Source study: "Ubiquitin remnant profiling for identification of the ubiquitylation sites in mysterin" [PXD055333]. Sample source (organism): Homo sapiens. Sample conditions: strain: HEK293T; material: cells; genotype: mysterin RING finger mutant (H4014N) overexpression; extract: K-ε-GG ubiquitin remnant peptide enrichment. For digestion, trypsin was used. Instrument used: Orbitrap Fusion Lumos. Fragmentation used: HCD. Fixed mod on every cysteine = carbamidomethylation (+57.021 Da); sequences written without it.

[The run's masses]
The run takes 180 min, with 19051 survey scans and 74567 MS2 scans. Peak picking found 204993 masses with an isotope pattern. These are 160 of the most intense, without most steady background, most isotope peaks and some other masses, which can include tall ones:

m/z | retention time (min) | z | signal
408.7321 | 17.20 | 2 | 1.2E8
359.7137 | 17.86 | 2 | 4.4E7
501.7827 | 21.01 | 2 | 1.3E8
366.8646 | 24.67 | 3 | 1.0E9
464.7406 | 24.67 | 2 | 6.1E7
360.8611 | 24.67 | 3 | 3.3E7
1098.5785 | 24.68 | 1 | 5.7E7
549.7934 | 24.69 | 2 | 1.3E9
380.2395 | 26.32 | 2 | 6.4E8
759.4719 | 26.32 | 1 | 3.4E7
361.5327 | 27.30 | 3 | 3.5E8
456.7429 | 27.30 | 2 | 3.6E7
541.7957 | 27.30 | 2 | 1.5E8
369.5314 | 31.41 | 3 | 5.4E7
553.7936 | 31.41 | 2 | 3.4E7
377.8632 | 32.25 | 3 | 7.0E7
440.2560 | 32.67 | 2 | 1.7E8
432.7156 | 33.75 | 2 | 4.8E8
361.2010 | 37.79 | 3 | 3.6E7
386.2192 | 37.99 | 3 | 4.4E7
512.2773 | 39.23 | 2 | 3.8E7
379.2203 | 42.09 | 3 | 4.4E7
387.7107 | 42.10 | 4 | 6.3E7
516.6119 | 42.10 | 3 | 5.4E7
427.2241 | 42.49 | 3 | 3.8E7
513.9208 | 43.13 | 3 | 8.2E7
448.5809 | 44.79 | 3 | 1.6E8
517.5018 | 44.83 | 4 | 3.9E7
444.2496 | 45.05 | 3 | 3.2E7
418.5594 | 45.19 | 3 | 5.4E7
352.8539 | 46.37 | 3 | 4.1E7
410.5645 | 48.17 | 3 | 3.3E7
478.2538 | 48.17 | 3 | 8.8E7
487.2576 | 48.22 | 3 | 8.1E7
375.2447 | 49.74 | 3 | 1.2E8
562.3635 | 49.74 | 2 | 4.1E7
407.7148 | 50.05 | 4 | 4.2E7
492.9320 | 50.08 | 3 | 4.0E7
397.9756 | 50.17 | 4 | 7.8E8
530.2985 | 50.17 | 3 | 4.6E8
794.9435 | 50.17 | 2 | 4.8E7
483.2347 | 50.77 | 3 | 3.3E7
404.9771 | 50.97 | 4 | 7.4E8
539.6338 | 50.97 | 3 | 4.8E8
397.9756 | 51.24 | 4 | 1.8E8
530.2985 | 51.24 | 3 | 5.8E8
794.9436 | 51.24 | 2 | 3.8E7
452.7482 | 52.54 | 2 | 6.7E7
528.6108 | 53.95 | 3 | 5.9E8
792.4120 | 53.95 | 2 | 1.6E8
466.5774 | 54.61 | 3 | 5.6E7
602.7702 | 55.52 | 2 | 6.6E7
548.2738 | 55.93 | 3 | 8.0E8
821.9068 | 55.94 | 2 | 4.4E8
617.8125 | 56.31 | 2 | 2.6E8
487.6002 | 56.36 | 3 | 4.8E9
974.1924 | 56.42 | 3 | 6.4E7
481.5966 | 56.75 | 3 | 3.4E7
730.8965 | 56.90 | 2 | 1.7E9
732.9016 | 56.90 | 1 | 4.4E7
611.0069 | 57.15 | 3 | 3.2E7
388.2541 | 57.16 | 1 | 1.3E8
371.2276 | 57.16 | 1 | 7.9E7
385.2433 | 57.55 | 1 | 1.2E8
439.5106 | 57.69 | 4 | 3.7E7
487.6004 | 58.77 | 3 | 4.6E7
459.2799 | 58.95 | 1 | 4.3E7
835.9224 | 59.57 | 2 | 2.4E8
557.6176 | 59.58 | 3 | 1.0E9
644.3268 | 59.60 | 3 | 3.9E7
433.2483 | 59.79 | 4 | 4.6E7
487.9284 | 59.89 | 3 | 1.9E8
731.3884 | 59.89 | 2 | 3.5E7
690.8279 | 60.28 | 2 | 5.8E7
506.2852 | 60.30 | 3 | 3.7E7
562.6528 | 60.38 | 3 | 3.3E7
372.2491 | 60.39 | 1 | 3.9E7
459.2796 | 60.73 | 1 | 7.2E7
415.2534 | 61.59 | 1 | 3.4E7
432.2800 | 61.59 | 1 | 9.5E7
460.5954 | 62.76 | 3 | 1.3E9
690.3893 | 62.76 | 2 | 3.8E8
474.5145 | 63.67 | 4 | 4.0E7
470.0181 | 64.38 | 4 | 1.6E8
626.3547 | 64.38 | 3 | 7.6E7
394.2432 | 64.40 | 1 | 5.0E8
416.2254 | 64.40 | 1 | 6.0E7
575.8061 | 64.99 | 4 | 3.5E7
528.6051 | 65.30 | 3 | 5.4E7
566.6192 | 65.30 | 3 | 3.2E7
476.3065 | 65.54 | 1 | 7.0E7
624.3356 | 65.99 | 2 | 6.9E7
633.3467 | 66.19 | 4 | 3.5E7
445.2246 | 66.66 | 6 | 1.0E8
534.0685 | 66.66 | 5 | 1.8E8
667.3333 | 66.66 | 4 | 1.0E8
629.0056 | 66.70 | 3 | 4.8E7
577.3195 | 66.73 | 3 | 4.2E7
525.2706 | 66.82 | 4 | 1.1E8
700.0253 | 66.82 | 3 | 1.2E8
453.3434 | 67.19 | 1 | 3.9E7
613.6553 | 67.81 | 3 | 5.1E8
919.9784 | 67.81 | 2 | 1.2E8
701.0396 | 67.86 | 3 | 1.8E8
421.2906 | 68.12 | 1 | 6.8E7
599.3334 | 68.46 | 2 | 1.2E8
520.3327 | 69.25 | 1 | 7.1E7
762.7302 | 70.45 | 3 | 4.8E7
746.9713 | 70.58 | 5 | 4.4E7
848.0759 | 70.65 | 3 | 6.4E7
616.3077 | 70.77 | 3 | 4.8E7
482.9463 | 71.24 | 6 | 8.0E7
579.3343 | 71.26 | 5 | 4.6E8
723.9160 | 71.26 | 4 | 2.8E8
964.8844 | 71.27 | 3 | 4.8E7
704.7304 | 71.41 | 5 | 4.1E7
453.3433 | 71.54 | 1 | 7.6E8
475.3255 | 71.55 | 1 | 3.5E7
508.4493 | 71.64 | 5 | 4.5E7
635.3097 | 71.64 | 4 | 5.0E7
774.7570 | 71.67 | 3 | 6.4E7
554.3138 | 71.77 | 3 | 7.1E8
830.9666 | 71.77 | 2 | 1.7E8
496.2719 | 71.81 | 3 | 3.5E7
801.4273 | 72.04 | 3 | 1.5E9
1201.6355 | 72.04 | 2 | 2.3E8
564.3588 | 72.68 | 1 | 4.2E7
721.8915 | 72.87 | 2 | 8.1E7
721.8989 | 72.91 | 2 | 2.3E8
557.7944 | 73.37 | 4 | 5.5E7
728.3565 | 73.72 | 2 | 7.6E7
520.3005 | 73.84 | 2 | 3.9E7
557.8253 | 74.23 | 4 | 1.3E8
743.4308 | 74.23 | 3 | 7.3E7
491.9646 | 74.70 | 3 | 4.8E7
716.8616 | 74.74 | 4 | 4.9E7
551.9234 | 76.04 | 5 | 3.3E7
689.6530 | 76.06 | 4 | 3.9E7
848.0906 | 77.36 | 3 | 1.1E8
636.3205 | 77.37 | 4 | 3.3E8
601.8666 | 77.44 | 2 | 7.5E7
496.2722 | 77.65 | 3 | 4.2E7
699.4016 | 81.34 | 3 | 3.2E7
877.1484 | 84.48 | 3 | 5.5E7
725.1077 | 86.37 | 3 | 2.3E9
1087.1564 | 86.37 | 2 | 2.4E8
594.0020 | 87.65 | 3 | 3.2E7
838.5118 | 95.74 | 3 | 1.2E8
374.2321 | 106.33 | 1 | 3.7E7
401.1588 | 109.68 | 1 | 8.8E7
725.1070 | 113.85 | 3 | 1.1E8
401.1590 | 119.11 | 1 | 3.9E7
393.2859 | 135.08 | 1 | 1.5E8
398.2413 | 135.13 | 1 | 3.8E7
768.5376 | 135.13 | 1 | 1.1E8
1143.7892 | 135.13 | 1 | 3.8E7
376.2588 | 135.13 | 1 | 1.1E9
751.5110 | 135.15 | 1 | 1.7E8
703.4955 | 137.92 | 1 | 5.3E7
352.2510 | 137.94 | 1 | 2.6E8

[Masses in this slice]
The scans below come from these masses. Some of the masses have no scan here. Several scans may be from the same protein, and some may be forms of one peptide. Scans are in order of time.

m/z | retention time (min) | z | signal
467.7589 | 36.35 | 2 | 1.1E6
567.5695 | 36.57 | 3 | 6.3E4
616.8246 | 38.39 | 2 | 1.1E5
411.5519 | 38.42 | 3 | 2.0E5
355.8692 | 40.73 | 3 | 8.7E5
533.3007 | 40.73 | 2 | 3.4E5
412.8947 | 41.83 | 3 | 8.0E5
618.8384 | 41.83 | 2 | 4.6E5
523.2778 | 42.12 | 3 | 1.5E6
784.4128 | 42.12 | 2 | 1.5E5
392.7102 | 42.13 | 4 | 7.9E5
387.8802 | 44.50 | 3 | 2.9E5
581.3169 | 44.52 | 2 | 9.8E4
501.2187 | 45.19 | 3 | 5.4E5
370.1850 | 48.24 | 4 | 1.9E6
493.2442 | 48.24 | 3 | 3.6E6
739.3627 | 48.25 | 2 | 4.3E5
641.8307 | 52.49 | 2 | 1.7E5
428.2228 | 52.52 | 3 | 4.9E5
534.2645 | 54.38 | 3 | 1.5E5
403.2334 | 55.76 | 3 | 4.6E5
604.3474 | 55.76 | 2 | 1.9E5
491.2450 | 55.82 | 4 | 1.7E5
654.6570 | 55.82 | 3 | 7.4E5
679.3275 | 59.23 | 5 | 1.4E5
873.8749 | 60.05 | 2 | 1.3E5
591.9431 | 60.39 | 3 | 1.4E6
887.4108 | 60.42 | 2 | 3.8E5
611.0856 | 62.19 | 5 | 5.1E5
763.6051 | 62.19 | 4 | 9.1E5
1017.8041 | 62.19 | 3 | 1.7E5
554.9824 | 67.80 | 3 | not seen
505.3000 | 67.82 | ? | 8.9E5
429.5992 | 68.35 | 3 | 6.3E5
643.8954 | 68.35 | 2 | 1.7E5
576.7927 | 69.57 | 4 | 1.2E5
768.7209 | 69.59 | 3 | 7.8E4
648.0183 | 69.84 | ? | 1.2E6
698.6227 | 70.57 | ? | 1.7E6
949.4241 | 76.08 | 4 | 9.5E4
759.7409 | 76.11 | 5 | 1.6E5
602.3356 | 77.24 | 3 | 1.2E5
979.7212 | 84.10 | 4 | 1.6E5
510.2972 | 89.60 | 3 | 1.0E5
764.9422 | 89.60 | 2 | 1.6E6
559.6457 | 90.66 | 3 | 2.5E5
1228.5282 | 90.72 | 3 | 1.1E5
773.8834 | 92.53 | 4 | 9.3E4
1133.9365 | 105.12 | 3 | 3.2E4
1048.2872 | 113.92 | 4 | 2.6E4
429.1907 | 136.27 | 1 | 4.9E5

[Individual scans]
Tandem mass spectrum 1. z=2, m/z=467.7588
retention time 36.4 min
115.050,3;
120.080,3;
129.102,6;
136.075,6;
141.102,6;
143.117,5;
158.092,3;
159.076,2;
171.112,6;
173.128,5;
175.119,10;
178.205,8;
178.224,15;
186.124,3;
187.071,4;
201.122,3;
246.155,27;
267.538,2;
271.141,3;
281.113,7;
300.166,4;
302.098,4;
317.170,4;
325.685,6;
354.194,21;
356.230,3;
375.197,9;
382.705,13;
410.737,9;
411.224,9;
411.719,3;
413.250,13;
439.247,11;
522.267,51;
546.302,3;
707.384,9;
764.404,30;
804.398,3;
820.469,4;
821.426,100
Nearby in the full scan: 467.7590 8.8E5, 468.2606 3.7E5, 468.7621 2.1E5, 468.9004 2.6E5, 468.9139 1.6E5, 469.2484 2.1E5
Candidate peptides: {"IGK[+114.0429]FEAR": "99%"}
Source protein: Eukaryotic translation initiation factor 3 subunit I (EIF3I, Q13347)
Ion assignments:
120.080,Imm-F
143.117,a2
158.092,y1-NH3
171.112,b2
175.119,y1
246.155,y2
300.166,GK[+114.0429] internal
375.197,y3
382.705,y5(2+)
413.250,b3
522.267,y4
764.404,y5
804.398,y6-NH3
821.426,y6

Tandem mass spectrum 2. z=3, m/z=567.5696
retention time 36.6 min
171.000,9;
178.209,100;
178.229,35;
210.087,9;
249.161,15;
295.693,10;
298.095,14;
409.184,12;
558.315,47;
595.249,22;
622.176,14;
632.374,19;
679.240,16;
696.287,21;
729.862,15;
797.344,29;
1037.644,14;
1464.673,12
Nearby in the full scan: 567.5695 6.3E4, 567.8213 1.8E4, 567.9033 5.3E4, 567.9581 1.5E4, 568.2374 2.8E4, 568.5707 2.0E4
Candidate peptides: {"CHGCFK[+114.0429]TTSDMSR": "90%"}
Source protein: RNA-binding protein NOB1 (NOB1, Q9ULX3)
Ion assignments:
298.095,b2
595.249,y5
696.287,y6
797.344,y7

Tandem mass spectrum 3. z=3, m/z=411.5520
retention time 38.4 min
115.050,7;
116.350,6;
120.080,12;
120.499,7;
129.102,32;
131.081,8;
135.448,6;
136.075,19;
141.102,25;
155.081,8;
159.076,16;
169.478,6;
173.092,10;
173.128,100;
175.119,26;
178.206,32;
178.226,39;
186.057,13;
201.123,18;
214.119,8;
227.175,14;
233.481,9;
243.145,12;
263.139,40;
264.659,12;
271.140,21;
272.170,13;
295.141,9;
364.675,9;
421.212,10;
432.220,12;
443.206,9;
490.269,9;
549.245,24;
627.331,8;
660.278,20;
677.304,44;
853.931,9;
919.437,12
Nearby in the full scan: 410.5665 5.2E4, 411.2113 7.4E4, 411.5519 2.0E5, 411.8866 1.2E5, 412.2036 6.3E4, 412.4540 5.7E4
Candidate peptides: {"TVLK[+114.0429]QEMNR": "99%"}
Source protein: N-alpha-acetyltransferase 15, NatA auxiliary subunit (NAA15, Q9BXJ9)
Ion assignments:
173.128,a2
175.119,y1
201.123,b2
549.245,y4
660.278,y5-NH3
677.304,y5
919.437,y6

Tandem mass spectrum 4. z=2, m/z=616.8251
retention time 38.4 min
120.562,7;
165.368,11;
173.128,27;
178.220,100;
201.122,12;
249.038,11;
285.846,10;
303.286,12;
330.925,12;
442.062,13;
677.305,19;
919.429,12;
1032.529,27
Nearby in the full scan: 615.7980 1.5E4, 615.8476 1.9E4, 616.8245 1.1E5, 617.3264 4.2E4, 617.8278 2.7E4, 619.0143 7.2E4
Same neutral mass as scan 3, in a different charge state and at about the same time. The peaks in common include that scan's b2, y5 and y6.
Candidate peptides: {"TVLK[+114.0429]QEMNR": "90%"}
Source protein: N-alpha-acetyltransferase 15, NatA auxiliary subunit (NAA15, Q9BXJ9)
Ion assignments:
173.128,a2
201.122,b2
677.305,y5
919.429,y6
1032.529,y7

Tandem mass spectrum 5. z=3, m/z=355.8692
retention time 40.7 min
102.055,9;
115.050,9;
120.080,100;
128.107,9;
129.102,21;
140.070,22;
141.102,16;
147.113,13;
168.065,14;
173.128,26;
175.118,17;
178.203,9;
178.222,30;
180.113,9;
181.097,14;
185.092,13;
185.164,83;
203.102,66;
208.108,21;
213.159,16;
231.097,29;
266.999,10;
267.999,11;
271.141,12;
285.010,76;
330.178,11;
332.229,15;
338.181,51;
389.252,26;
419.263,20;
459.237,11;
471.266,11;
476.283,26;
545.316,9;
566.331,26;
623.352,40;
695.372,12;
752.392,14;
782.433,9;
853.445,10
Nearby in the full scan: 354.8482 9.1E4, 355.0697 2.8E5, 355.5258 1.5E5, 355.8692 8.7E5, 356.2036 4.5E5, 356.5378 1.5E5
Candidate peptides: {"LVTEFSK[+114.0429]K": "99%"}
Source protein: RNA-binding protein NOB1 (NOB1, Q9ULX3)
Ion assignments:
102.055,Imm-E
120.080,Imm-F
129.102,y1-H2O
147.113,y1
185.164,a2
213.159,b2
389.252,y2
476.283,y3
623.352,y4
752.392,y5
853.445,y6

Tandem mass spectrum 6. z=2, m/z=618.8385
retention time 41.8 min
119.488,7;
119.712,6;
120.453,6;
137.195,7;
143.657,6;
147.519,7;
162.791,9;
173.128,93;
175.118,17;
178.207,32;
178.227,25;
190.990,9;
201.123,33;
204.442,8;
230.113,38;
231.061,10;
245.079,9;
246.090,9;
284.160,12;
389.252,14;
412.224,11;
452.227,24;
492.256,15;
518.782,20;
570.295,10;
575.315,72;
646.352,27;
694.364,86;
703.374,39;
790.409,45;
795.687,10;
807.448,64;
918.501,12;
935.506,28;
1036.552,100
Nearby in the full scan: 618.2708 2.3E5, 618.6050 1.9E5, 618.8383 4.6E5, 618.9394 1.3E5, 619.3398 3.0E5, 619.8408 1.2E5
Candidate peptides: {"SITQIK[+114.0429]YNR": "99%"}
Source protein: Eukaryotic translation initiation factor 3 subunit I (EIF3I, Q13347)
Ion assignments:
173.128,a2
175.118,y1
201.123,b2
230.113,TQ internal
284.160,b3-H2O
412.224,b4-H2O
452.227,y3
518.782,y7(2+)
575.315,y8(2+)
694.364,y4
790.409,y5-NH3
807.448,y5
935.506,y6
1036.552,y7

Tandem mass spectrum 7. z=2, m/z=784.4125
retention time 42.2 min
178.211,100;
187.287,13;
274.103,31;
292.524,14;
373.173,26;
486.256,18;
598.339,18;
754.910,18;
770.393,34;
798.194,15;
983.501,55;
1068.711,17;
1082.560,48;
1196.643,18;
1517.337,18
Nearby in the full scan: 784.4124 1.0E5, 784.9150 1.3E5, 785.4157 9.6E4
Candidate peptides: {"SGEVLVNVK[+114.0429]EHSR": "90%"}
Source protein: Eukaryotic translation initiation factor 3 subunit I (EIF3I, Q13347)
Ion assignments:
274.103,b3
373.173,b4
486.256,b5
598.339,y9(2+)
770.393,y5
983.501,y7
1082.560,y8

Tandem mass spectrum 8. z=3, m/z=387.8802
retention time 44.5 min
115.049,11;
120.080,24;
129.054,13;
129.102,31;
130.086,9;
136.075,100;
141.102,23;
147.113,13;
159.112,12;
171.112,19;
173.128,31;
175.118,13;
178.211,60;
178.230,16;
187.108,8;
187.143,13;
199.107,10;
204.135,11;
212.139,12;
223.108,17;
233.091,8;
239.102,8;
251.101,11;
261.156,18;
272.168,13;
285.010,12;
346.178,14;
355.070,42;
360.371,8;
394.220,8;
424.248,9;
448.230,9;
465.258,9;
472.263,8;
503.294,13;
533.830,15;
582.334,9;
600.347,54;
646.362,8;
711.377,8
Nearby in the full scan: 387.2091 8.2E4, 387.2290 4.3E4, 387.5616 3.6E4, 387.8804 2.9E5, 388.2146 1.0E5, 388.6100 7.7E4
Candidate peptides: {"YSLPTPK[+114.0429]GGK": "99%"}
Source protein: RNA-binding protein NOB1 (NOB1, Q9ULX3)
Ion assignments:
129.102,y1-H2O
130.086,y1-NH3
136.075,Imm-Y
147.113,y1
187.108,y2-NH3
204.135,y2
223.108,a2
233.091,b2-H2O
251.101,b2
261.156,y3
346.178,b3-H2O
503.294,y4
600.347,y5

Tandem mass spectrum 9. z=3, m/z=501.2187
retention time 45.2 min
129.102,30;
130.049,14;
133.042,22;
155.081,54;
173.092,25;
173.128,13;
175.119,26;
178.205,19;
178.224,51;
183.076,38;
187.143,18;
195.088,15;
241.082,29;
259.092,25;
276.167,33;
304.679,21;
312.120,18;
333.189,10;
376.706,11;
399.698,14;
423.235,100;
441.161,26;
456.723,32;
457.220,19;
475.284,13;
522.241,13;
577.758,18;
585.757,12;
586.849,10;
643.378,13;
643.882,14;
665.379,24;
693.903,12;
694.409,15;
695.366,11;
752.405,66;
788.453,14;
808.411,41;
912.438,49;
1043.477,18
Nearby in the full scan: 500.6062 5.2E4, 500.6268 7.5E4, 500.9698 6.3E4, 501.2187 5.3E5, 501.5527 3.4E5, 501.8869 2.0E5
Candidate peptides: {"EAEEMCSK[+114.0429]FTR": "99%"}
Source protein: N-alpha-acetyltransferase 15, NatA auxiliary subunit (NAA15, Q9BXJ9) (or a close relative)
Ion assignments:
133.042,Imm-C(cam)
173.092,a2
175.119,y1
183.076,b2-H2O
241.082,EE-H2O internal
259.092,EE internal
276.167,y2
312.120,b3-H2O
333.189,y4(2+)
376.706,y5(2+)
423.235,y3
441.161,b4-H2O
456.723,y6(2+)
522.241,y7(2+)
577.758,y8-H2O(2+)
665.379,y4
752.405,y5
912.438,y6
1043.477,y7

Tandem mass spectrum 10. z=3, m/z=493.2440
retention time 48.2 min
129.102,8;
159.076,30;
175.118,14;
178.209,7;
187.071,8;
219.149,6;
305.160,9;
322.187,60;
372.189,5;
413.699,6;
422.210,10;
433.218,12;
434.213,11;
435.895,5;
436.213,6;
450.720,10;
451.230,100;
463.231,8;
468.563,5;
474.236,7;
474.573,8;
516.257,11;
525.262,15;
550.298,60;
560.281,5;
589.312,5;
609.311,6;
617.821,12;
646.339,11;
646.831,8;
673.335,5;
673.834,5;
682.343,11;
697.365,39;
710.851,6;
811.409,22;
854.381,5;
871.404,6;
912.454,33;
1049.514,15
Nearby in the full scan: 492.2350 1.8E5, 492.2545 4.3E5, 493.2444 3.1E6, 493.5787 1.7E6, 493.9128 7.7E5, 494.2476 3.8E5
Candidate peptides: {"DAK[+114.0429]HTNFVEFR": "99%"}
Source protein: AP-2 complex subunit sigma (AP2S1, P53680)
Ion assignments:
159.076,a2
175.118,y1
187.071,b2
305.160,y2-NH3
322.187,y2
433.218,y3-H2O
451.230,y3
516.257,y8-H2O(2+)
525.262,y8(2+)
550.298,y4
673.335,y10-NH3(2+)
673.834,y10-NH3(2+) iso1
697.365,y5
811.409,y6
912.454,y7
1049.514,y8

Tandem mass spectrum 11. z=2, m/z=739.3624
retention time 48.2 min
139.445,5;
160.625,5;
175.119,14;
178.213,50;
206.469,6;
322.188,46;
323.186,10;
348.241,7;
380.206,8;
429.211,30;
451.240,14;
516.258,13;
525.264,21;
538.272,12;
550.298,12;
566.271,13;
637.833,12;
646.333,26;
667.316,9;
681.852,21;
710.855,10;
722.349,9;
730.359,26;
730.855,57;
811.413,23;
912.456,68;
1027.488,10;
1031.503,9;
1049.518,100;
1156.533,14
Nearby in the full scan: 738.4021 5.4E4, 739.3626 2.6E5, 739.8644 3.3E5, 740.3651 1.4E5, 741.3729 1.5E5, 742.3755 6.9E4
The same neutral mass as scan 10, in a different charge state and at about the same time. Shared peaks include scan 10's y1, y2, y4, y6, y7, y8 and y8(2+).
Candidate peptides: {"DAK[+114.0429]HTNFVEFR": "99%"}
Source protein: AP-2 complex subunit sigma (AP2S1, P53680)
Ion assignments:
175.119,y1
322.188,y2
380.206,K[+114.0429]H internal
429.211,b3
451.240,AK[+114.0429]H internal
516.258,y8-H2O(2+)
525.264,y8(2+)
538.272,a4
550.298,y4
566.271,b4
646.333,y9(2+)
667.316,b5
681.852,y10(2+)
730.359,p-H2O(2+)
730.855,p-NH3(2+)
811.413,y6
912.456,y7
1027.488,b8
1031.503,y8-H2O
1049.518,y8
1156.533,b9

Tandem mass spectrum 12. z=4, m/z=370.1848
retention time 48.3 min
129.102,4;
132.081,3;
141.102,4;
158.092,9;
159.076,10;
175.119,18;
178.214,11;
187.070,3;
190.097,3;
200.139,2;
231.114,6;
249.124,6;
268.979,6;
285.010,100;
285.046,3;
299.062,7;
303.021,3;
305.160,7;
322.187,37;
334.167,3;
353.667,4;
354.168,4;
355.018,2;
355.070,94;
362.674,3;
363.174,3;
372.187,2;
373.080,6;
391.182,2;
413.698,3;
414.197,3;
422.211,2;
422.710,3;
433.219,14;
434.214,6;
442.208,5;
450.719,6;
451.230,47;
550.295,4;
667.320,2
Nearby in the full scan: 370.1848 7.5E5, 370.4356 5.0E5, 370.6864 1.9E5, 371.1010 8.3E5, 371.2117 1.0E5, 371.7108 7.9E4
Same neutral mass as scan 10, at another charge and at about the same time. Recurring here: scan 10's b2, y1, y2, y3 and y4.
Candidate peptides: {"DAK[+114.0429]HTNFVEFR": "99%"}
Source protein: AP-2 complex subunit sigma (AP2S1, P53680)
Ion assignments:
158.092,y1-NH3
159.076,a2
175.119,y1
187.070,b2
305.160,y2-NH3
322.187,y2
334.167,b5(2+)
391.182,b6(2+)
433.219,y3-H2O
451.230,y3
550.295,y4
667.320,b5

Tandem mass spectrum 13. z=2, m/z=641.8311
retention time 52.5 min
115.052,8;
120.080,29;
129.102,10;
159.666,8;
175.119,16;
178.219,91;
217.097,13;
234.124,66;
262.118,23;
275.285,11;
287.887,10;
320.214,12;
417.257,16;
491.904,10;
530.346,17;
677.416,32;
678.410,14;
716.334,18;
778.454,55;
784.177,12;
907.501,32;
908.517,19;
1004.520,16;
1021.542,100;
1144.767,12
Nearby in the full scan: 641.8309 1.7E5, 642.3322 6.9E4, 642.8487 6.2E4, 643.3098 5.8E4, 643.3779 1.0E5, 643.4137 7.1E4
Candidate peptides: {"NFNETFLK[+114.0429]R": "99%"}
Source protein: N-alpha-acetyltransferase 15, NatA auxiliary subunit (NAA15, Q9BXJ9)
Ion assignments:
120.080,Imm-F
175.119,y1
234.124,a2
262.118,b2
417.257,y2
530.346,y3
677.416,y4
778.454,y5
907.501,y6
1004.520,y7-NH3
1021.542,y7

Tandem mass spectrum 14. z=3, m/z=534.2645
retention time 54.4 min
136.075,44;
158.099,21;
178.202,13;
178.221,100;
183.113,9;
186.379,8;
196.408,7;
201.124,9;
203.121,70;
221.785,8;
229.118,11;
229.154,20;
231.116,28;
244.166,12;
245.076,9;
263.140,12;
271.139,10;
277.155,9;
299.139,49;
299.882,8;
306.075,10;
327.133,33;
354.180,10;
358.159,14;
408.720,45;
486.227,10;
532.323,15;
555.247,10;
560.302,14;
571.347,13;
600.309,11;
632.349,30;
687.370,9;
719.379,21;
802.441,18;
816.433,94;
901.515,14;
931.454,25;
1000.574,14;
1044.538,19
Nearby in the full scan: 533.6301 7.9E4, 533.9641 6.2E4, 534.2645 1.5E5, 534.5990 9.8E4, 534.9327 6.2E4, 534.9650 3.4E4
Candidate peptides: {"MVYYLDPSSQK[+114.0429]R": "99%"}
Source protein: N-alpha-acetyltransferase 15, NatA auxiliary subunit (NAA15, Q9BXJ9)
Ion assignments:
136.075,Imm-Y
201.124,LD-CO internal
203.121,a2
229.118,LD internal
231.116,b2
263.140,VY internal
277.155,YL internal
299.139,YY-CO internal
327.133,YY internal
408.720,y6(2+)
555.247,YYLD internal
632.349,y4
719.379,y5
816.433,y6
931.454,y7
1044.538,y8

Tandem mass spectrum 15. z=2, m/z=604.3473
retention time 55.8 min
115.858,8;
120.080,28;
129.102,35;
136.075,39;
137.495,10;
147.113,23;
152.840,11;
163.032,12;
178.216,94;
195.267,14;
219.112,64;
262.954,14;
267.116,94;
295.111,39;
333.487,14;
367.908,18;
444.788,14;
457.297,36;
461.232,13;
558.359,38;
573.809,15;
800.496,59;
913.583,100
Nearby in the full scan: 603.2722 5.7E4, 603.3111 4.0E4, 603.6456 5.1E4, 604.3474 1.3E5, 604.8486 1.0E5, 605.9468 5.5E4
Candidate peptides: {"YMLK[+114.0429]ANLIK": "99%"}
Source protein: N-alpha-acetyltransferase 15, NatA auxiliary subunit (NAA15, Q9BXJ9)
Ion assignments:
129.102,y1-H2O
136.075,Imm-Y
147.113,y1
267.116,a2
295.111,b2
457.297,y7(2+)
558.359,y5
800.496,y6
913.583,y7

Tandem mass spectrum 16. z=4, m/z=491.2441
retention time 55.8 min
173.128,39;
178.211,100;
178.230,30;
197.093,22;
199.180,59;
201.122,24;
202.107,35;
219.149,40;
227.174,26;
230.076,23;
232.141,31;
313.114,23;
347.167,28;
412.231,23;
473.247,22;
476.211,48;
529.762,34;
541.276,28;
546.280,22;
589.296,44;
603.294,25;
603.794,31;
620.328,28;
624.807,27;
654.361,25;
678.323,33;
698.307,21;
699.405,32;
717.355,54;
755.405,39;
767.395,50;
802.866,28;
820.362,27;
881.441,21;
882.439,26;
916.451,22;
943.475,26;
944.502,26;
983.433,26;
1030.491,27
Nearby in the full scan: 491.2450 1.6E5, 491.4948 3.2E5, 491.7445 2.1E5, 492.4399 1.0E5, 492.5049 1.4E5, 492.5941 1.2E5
Candidate peptides: {"DNTAK[+114.0429]LFDSTTLEHQK": "99%"}
Source protein: Eukaryotic translation initiation factor 3 subunit I (EIF3I, Q13347)
Ion assignments:
230.076,b2
313.114,b3-H2O
412.231,y3
529.762,y9(2+)
541.276,y4
603.294,y10(2+)
603.794,y10(2+) iso1
654.361,y5
755.405,y6
943.475,y8

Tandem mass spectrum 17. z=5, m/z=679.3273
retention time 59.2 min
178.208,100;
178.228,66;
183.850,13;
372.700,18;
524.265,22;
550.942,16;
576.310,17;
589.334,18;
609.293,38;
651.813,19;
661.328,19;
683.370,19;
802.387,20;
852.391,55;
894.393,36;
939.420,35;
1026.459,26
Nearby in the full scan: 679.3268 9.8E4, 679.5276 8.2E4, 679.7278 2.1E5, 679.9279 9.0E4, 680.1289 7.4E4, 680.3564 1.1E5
Candidate peptides: {"VK[+114.0429]GHFGPINSVAFHPDGK[+114.0429]SYSSGGEDGYVR": "35%", "another sequence or form": "65%"}
Source protein: Eukaryotic translation initiation factor 3 subunit I (EIF3I, Q13347), if the peptide is right
Ion assignments:
524.265,b9-NH3(2+)
576.310,b10(2+)
609.293,y5
683.370,b5
852.391,y8
894.393,y16(2+)
939.420,y9
1026.459,y10

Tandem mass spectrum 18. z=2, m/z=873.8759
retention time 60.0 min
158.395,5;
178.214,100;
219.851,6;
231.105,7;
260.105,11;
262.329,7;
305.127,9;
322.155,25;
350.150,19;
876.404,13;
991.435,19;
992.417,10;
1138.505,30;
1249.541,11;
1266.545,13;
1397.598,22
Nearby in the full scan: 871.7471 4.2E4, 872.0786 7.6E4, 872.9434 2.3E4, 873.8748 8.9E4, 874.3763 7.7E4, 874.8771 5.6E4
Candidate peptides: {"WYMQFDDDEK[+114.0429]QK": "80%", "WYMQFDDDEKQK[+114.0429]": "10%"}
Same sequence; the site is what is uncertain.
Source protein: AP-2 complex subunit sigma (AP2S1, P53680)
Ion assignments, taking the likeliest candidate:
260.105,MQ internal
322.155,a2
350.150,b2
876.404,y6
991.435,y7
1138.505,y8
1249.541,y9-NH3
1266.545,y9
1397.598,y10

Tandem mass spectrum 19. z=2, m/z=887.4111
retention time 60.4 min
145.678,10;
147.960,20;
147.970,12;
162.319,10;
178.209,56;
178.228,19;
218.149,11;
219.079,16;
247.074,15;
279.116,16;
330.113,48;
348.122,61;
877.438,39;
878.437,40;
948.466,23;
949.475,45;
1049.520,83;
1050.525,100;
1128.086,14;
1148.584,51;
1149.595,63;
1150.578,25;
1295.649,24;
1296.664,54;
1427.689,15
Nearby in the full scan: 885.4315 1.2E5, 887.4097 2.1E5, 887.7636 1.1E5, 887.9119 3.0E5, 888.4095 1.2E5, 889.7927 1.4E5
Candidate peptides: {"DMTMFVTASK[+114.0429]DNTAK": "98%"}
Source protein: Eukaryotic translation initiation factor 3 subunit I (EIF3I, Q13347)
Ion assignments:
218.149,y2
219.079,a2
247.074,b2
279.116,MF internal
330.113,b3-H2O
348.122,b3
877.438,y7
878.437,y7 iso1
948.466,y8
1049.520,y9
1050.525,y9 iso1
1148.584,y10
1149.595,y10 iso1
1295.649,y11

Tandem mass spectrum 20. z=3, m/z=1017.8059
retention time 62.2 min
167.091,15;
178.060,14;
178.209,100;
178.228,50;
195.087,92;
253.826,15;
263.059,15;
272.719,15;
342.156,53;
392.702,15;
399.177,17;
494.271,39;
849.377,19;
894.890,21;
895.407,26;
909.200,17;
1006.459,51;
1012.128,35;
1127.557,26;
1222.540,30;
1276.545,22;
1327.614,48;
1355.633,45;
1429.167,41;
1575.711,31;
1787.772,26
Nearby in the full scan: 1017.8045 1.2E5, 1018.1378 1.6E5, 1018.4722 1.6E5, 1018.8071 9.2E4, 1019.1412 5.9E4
Candidate peptides: {"GHFGPINSVAFHPDGK[+114.0429]SYSSGGEDGYVR": "90%"}
Source protein: Eukaryotic translation initiation factor 3 subunit I (EIF3I, Q13347)
Ion assignments:
167.091,a2
195.087,b2
342.156,b3
399.177,b4
494.271,y4
1012.128,p-NH3(3+)
1127.557,b11
1276.545,y12
1355.633,y25(2+)
1429.167,y26(2+)
1575.711,y14
1787.772,y16

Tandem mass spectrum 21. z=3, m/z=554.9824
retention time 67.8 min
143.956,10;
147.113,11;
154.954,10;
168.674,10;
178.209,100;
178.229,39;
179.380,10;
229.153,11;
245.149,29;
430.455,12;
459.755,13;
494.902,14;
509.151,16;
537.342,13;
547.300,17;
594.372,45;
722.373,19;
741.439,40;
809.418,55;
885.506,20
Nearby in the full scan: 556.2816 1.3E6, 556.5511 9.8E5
Candidate peptides: {"RLPLNFLSGEK[+114.0429]FK": "85%", "another sequence or form": "15%"}
Source protein: N-alpha-acetyltransferase 15, NatA auxiliary subunit (NAA15, Q9BXJ9)
Ion assignments:
147.113,y1
594.372,b5
741.439,b6
809.418,y6

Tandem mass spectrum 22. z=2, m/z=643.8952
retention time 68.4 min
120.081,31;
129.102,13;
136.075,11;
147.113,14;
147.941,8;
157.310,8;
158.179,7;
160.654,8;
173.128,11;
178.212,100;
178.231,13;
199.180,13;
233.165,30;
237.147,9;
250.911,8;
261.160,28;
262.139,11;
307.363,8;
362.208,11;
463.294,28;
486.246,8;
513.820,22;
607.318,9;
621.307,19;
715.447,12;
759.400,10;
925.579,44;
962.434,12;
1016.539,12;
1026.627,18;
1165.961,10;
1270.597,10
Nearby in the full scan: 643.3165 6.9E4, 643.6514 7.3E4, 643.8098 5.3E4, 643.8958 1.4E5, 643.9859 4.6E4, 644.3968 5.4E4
Candidate peptides: {"FLTPLK[+114.0429]NLVK": "90%"}
Source protein: N-alpha-acetyltransferase 15, NatA auxiliary subunit (NAA15, Q9BXJ9)
Ion assignments:
120.081,Imm-F
129.102,y1-H2O
147.113,y1
233.165,a2
261.160,b2
362.208,b3
463.294,y7(2+)
513.820,y8(2+)
715.447,y5
925.579,y7
1026.627,y8

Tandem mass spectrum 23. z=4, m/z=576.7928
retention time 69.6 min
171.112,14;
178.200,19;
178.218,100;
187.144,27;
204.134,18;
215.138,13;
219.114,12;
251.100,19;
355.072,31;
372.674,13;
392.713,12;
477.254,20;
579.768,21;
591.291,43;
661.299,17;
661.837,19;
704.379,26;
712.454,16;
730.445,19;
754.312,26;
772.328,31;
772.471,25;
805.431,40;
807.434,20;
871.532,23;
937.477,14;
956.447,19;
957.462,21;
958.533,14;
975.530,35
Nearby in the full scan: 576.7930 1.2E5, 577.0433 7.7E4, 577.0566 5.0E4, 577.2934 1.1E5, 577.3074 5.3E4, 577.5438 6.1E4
Candidate peptides: {"FAEHGETLAMK[+114.0429]GLTLNCLGK": "90%"}
Source protein: N-alpha-acetyltransferase 15, NatA auxiliary subunit (NAA15, Q9BXJ9) (or a close relative)
Ion assignments:
204.134,y2
219.114,b2
477.254,y4
591.291,y5
704.379,y6
754.312,b7-H2O
772.328,b7
805.431,y7
956.447,b9
975.530,y9

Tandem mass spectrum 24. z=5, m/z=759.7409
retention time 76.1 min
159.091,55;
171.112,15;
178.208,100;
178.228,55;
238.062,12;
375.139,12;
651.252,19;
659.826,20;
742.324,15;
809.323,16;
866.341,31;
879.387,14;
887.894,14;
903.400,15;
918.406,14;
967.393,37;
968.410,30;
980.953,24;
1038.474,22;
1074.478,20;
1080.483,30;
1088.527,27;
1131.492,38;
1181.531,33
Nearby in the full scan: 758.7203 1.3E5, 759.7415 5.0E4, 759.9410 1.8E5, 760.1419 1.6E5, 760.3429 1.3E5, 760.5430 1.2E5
Candidate peptides: {"LGTYMGHTGAVWCVDADWDTK[+114.0429]HVLTGSADNSCR": "90%"}
Source protein: Eukaryotic translation initiation factor 3 subunit I (EIF3I, Q13347)
Ion assignments:
159.091,Imm-W
171.112,b2
651.252,y5
742.324,b7-H2O
809.323,y7
866.341,y8
879.387,y15-NH3(2+)
887.894,y15(2+)
918.406,b9
967.393,y9
980.953,y16(2+)
1038.474,y17(2+)
1080.483,y10
1088.527,b11
1131.492,y19(2+)

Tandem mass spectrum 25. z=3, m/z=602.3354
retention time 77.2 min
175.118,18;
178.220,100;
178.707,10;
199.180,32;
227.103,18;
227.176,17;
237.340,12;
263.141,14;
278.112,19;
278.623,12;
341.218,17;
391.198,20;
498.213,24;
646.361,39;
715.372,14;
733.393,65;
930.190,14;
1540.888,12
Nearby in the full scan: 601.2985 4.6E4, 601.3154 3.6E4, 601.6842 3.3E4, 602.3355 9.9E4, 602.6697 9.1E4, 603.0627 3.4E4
Candidate peptides: {"LLNYLLDNLSGTAK[+114.0429]R": "90%"}
Source protein: CCR4-NOT transcription complex subunit 6 (CNOT6, Q9ULM6)
Ion assignments:
175.118,y1
199.180,a2
227.176,b2
278.112,NY internal
341.218,b3
391.198,LNY internal
646.361,y5
733.393,y6

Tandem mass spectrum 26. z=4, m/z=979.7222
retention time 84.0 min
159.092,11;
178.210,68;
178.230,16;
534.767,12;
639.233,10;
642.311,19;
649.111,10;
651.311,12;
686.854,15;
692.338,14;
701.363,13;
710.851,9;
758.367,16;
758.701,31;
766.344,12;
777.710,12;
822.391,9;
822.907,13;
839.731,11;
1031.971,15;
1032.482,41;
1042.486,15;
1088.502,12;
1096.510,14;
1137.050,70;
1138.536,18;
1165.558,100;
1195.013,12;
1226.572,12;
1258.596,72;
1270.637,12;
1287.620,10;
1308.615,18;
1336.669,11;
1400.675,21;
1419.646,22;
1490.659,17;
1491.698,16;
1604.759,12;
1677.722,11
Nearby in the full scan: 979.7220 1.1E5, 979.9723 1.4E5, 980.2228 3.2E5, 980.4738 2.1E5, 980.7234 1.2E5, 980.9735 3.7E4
Candidate peptides: {"IPCNDSK[+114.0429]ITSAVWGPLGECIIAGHESGELNQYSAK": "90%"}
Source protein: Eukaryotic translation initiation factor 3 subunit I (EIF3I, Q13347)
Ion assignments:
159.092,Imm-W
642.311,b11-H2O(2+)
651.311,b11(2+)
692.338,y6-H2O
758.367,y21(3+)
758.701,y21(3+) iso1
822.391,b14(2+)
1031.971,y19(2+)
1042.486,b8
1088.502,y20(2+)
1096.510,y10
1137.050,y21(2+)
1165.558,y22(2+)
1258.596,y23(2+)
1400.675,b12
1419.646,y13
1490.659,y14

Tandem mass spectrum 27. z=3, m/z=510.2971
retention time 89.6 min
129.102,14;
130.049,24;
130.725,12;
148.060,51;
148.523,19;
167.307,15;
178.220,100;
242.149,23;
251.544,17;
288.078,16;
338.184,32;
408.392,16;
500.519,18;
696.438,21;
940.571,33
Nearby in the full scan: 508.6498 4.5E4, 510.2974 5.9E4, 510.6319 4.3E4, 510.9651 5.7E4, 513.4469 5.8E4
Candidate peptides: {"VLK[+114.0429]QLLMLQSLE": "90%"}
Source protein: AP-2 complex subunit sigma (AP2S1, P53680)
Ion assignments:
130.049,y1-H2O
148.060,y1
696.438,b5
940.571,b7

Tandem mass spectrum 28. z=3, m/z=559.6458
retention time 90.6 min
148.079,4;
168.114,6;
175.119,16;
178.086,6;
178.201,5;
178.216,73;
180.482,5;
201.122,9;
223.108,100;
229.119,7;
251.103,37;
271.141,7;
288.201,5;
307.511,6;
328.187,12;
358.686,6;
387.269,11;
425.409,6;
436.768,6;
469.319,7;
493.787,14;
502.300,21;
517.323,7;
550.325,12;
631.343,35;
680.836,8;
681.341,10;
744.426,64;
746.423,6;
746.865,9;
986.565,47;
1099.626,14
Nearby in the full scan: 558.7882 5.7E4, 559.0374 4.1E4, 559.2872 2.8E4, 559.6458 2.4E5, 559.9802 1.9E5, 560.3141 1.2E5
Candidate peptides: {"SYVDLLK[+114.0429]LEDVLR": "99%"}
Source protein: N-alpha-acetyltransferase 15, NatA auxiliary subunit (NAA15, Q9BXJ9)
Ion assignments:
175.119,y1
201.122,DL-CO internal
223.108,a2
229.119,DL internal
251.103,b2
288.201,y2
328.187,VDL internal
387.269,y3
493.787,y7(2+)
502.300,y4
550.325,y8(2+)
631.343,y5
744.426,y6
986.565,y7
1099.626,y8

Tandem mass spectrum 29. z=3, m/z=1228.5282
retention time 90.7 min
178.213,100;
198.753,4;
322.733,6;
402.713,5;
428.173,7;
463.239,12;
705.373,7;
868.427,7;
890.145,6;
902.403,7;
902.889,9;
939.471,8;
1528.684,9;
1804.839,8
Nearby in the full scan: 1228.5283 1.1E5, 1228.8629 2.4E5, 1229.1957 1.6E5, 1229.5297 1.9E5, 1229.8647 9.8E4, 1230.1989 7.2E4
Candidate peptides: {"EGTSAVENLNEMQCMWFQTECAQAYK[+114.0429]AMNK": "60%", "another sequence or form": "40%"}
Source protein: N-alpha-acetyltransferase 15, NatA auxiliary subunit (NAA15, Q9BXJ9), if the peptide is right
Ion assignments:
428.173,b5-H2O
463.239,y4
705.373,y5
868.427,y6
902.403,y14(2+)
939.471,y7
1528.684,y12

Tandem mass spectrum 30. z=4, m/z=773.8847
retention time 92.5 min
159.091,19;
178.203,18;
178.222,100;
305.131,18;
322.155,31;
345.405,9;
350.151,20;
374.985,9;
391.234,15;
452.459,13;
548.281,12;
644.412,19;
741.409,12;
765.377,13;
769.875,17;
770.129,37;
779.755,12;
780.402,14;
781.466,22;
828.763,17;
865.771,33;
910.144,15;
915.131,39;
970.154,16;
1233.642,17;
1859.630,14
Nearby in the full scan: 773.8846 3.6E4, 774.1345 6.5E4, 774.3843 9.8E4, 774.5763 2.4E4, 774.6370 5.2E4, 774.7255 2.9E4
Candidate peptides: {"WYMQFDDDEK[+114.0429]QKLIEEVHAVVTVR": "45%", "WYMQFDDDEKQK[+114.0429]LIEEVHAVVTVR": "45%"}
Same sequence; the site is what is uncertain.
Source protein: AP-2 complex subunit sigma (AP2S1, P53680)
Ion assignments, taking the likeliest candidate:
159.091,Imm-W
322.155,a2
350.151,b2
391.234,y7(2+)
644.412,y6
741.409,y18(3+)
779.755,y19(3+)
781.466,y7
828.763,y20(3+)
915.131,y22(3+)
1233.642,y20-H2O(2+)

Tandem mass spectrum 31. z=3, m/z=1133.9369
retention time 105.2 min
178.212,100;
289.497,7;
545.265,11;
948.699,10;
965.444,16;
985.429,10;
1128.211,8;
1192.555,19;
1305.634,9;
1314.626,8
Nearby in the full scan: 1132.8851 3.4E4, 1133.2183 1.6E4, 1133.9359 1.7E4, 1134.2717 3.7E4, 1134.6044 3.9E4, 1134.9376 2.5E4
Candidate peptides: {"LFQLQTLGLK[+114.0429]GNPLTQDILNLYQEPDGTR": "60%", "another sequence or form": "40%"}
Source protein: CCR4-NOT transcription complex subunit 6 (CNOT6, Q9ULM6), if the peptide is right
Ion assignments:
545.265,y5
965.444,y8
1192.555,y10
1305.634,y11

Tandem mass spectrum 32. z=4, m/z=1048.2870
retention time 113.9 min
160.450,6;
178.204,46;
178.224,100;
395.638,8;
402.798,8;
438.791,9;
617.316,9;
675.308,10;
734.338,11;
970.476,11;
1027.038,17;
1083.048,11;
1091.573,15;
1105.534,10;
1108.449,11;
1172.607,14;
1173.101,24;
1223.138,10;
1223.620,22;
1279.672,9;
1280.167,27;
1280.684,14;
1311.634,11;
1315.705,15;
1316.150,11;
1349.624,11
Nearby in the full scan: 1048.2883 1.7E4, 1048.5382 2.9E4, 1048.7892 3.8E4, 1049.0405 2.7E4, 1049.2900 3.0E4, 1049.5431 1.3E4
Candidate peptides: {"TGDYPSLSATDIQVLALTYQLEAEFVGVSHLK[+114.0429]QEPQK": "50%", "TGDYPSLSATDIQVLALTYQLEAEFVGVSHLKQEPQK[+114.0429]": "10%", "another sequence or form": "40%"}
Same sequence; the site is what is uncertain.
Source protein: RNA-binding protein NOB1 (NOB1, Q9ULX3), if the peptide is right
Ion assignments, taking the likeliest candidate:
734.338,b7
1027.038,y17(2+)
1172.607,y19(2+)
1173.101,y19(2+) iso1
1223.138,y20(2+)
1279.672,y21(2+)
1280.167,y21(2+) iso1
1349.624,b13

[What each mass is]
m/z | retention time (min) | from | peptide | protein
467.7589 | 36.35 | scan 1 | IGK[+114.0429]FEAR | EIF3I
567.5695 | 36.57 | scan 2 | CHGCFK[+114.0429]TTSDMSR | NOB1
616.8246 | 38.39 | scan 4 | TVLK[+114.0429]QEMNR | NAA15
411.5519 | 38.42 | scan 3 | TVLK[+114.0429]QEMNR | NAA15
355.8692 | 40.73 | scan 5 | LVTEFSK[+114.0429]K | NOB1
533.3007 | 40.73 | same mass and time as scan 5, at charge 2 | LVTEFSK[+114.0429]K | NOB1
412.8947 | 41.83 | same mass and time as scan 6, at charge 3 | SITQIK[+114.0429]YNR | EIF3I
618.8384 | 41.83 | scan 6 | SITQIK[+114.0429]YNR | EIF3I
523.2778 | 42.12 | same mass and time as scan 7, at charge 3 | SGEVLVNVK[+114.0429]EHSR | EIF3I
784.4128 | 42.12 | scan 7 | SGEVLVNVK[+114.0429]EHSR | EIF3I
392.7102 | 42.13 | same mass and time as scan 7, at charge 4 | SGEVLVNVK[+114.0429]EHSR | EIF3I
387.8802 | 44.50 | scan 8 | YSLPTPK[+114.0429]GGK | NOB1
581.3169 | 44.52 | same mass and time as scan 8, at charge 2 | YSLPTPK[+114.0429]GGK | NOB1
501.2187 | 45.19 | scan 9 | EAEEMCSK[+114.0429]FTR | NAA15 (or a close relative)
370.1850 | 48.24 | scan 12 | DAK[+114.0429]HTNFVEFR | AP2S1
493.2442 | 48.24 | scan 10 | DAK[+114.0429]HTNFVEFR | AP2S1
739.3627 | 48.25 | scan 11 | DAK[+114.0429]HTNFVEFR | AP2S1
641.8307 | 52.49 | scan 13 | NFNETFLK[+114.0429]R | NAA15
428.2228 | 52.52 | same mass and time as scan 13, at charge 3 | NFNETFLK[+114.0429]R | NAA15
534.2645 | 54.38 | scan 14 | MVYYLDPSSQK[+114.0429]R | NAA15
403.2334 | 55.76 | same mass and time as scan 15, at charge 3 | YMLK[+114.0429]ANLIK | NAA15
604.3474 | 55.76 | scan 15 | YMLK[+114.0429]ANLIK | NAA15
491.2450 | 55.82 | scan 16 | DNTAK[+114.0429]LFDSTTLEHQK | EIF3I
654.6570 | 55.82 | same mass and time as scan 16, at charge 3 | DNTAK[+114.0429]LFDSTTLEHQK | EIF3I
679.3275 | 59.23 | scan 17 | VK[+114.0429]GHFGPINSVAFHPDGK[+114.0429]SYSSGGEDGYVR (only a guess) | EIF3I, if the peptide is right
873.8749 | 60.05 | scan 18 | WYMQFDDDEK[+114.0429]QK (site uncertain) | AP2S1
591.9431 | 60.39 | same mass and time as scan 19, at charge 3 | DMTMFVTASK[+114.0429]DNTAK | EIF3I
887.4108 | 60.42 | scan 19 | DMTMFVTASK[+114.0429]DNTAK | EIF3I
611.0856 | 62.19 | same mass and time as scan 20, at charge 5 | GHFGPINSVAFHPDGK[+114.0429]SYSSGGEDGYVR | EIF3I
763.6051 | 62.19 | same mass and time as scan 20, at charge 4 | GHFGPINSVAFHPDGK[+114.0429]SYSSGGEDGYVR | EIF3I
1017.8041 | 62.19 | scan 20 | GHFGPINSVAFHPDGK[+114.0429]SYSSGGEDGYVR | EIF3I
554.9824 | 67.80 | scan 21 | RLPLNFLSGEK[+114.0429]FK | NAA15
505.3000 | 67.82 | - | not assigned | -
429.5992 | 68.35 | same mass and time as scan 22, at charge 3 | FLTPLK[+114.0429]NLVK | NAA15
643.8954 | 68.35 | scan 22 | FLTPLK[+114.0429]NLVK | NAA15
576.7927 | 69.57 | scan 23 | FAEHGETLAMK[+114.0429]GLTLNCLGK | NAA15 (or a close relative)
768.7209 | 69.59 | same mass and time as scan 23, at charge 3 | FAEHGETLAMK[+114.0429]GLTLNCLGK | NAA15 (or a close relative)
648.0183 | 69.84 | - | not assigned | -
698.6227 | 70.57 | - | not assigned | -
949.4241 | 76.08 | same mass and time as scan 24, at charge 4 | LGTYMGHTGAVWCVDADWDTK[+114.0429]HVLTGSADNSCR | EIF3I
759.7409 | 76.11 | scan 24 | LGTYMGHTGAVWCVDADWDTK[+114.0429]HVLTGSADNSCR | EIF3I
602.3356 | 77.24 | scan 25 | LLNYLLDNLSGTAK[+114.0429]R | CNOT6
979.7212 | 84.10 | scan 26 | IPCNDSK[+114.0429]ITSAVWGPLGECIIAGHESGELNQYSAK | EIF3I
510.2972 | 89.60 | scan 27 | VLK[+114.0429]QLLMLQSLE | AP2S1
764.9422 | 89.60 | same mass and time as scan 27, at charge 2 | VLK[+114.0429]QLLMLQSLE | AP2S1
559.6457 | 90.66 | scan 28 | SYVDLLK[+114.0429]LEDVLR | NAA15
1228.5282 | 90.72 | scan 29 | EGTSAVENLNEMQCMWFQTECAQAYK[+114.0429]AMNK (uncertain) | NAA15, if the peptide is right
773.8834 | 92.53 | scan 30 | WYMQFDDDEK[+114.0429]QKLIEEVHAVVTVR (site uncertain) | AP2S1
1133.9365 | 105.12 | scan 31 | LFQLQTLGLK[+114.0429]GNPLTQDILNLYQEPDGTR (uncertain) | CNOT6, if the peptide is right
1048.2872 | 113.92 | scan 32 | TGDYPSLSATDIQVLALTYQLEAEFVGVSHLK[+114.0429]QEPQK (only a guess) | NOB1, if the peptide is right
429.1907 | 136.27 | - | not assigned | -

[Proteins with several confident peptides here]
- Scans 1, 6, 7, 16, 19, 20, 24 and 26: 8 peptides of Eukaryotic translation initiation factor 3 subunit I (EIF3I, Q13347). These scans cover residues 12-20, 45-77, 142-189, 199-224, 262-268 and 283-310 of its 325 residues. Scan 17 may belong here too.
- Scans 2, 5 and 8: 3 peptides of RNA-binding protein NOB1 (NOB1, Q9ULX3). These scans cover residues 65-72, 270-282 and 324-333 of its 412 residues. Scan 32 may belong here too.
- Scans 3, 4, 9, 13, 14, 15, 21, 22, 23 and 28: 9 peptides of N-alpha-acetyltransferase 15, NatA auxiliary subunit (NAA15, Q9BXJ9). These scans cover residues 42-61, 295-307, 451-470, 537-549, 660-669, 732-740, 749-757 and 771-782 of its 866 residues. 2 of the peptides could also come from a close relative. Scan 29 may belong here too.
- Scans 10, 11, 12, 18, 27 and 30: 4 peptides of AP-2 complex subunit sigma (AP2S1, P53680). These scans cover residues 19-53 and 131-142 of its 142 residues.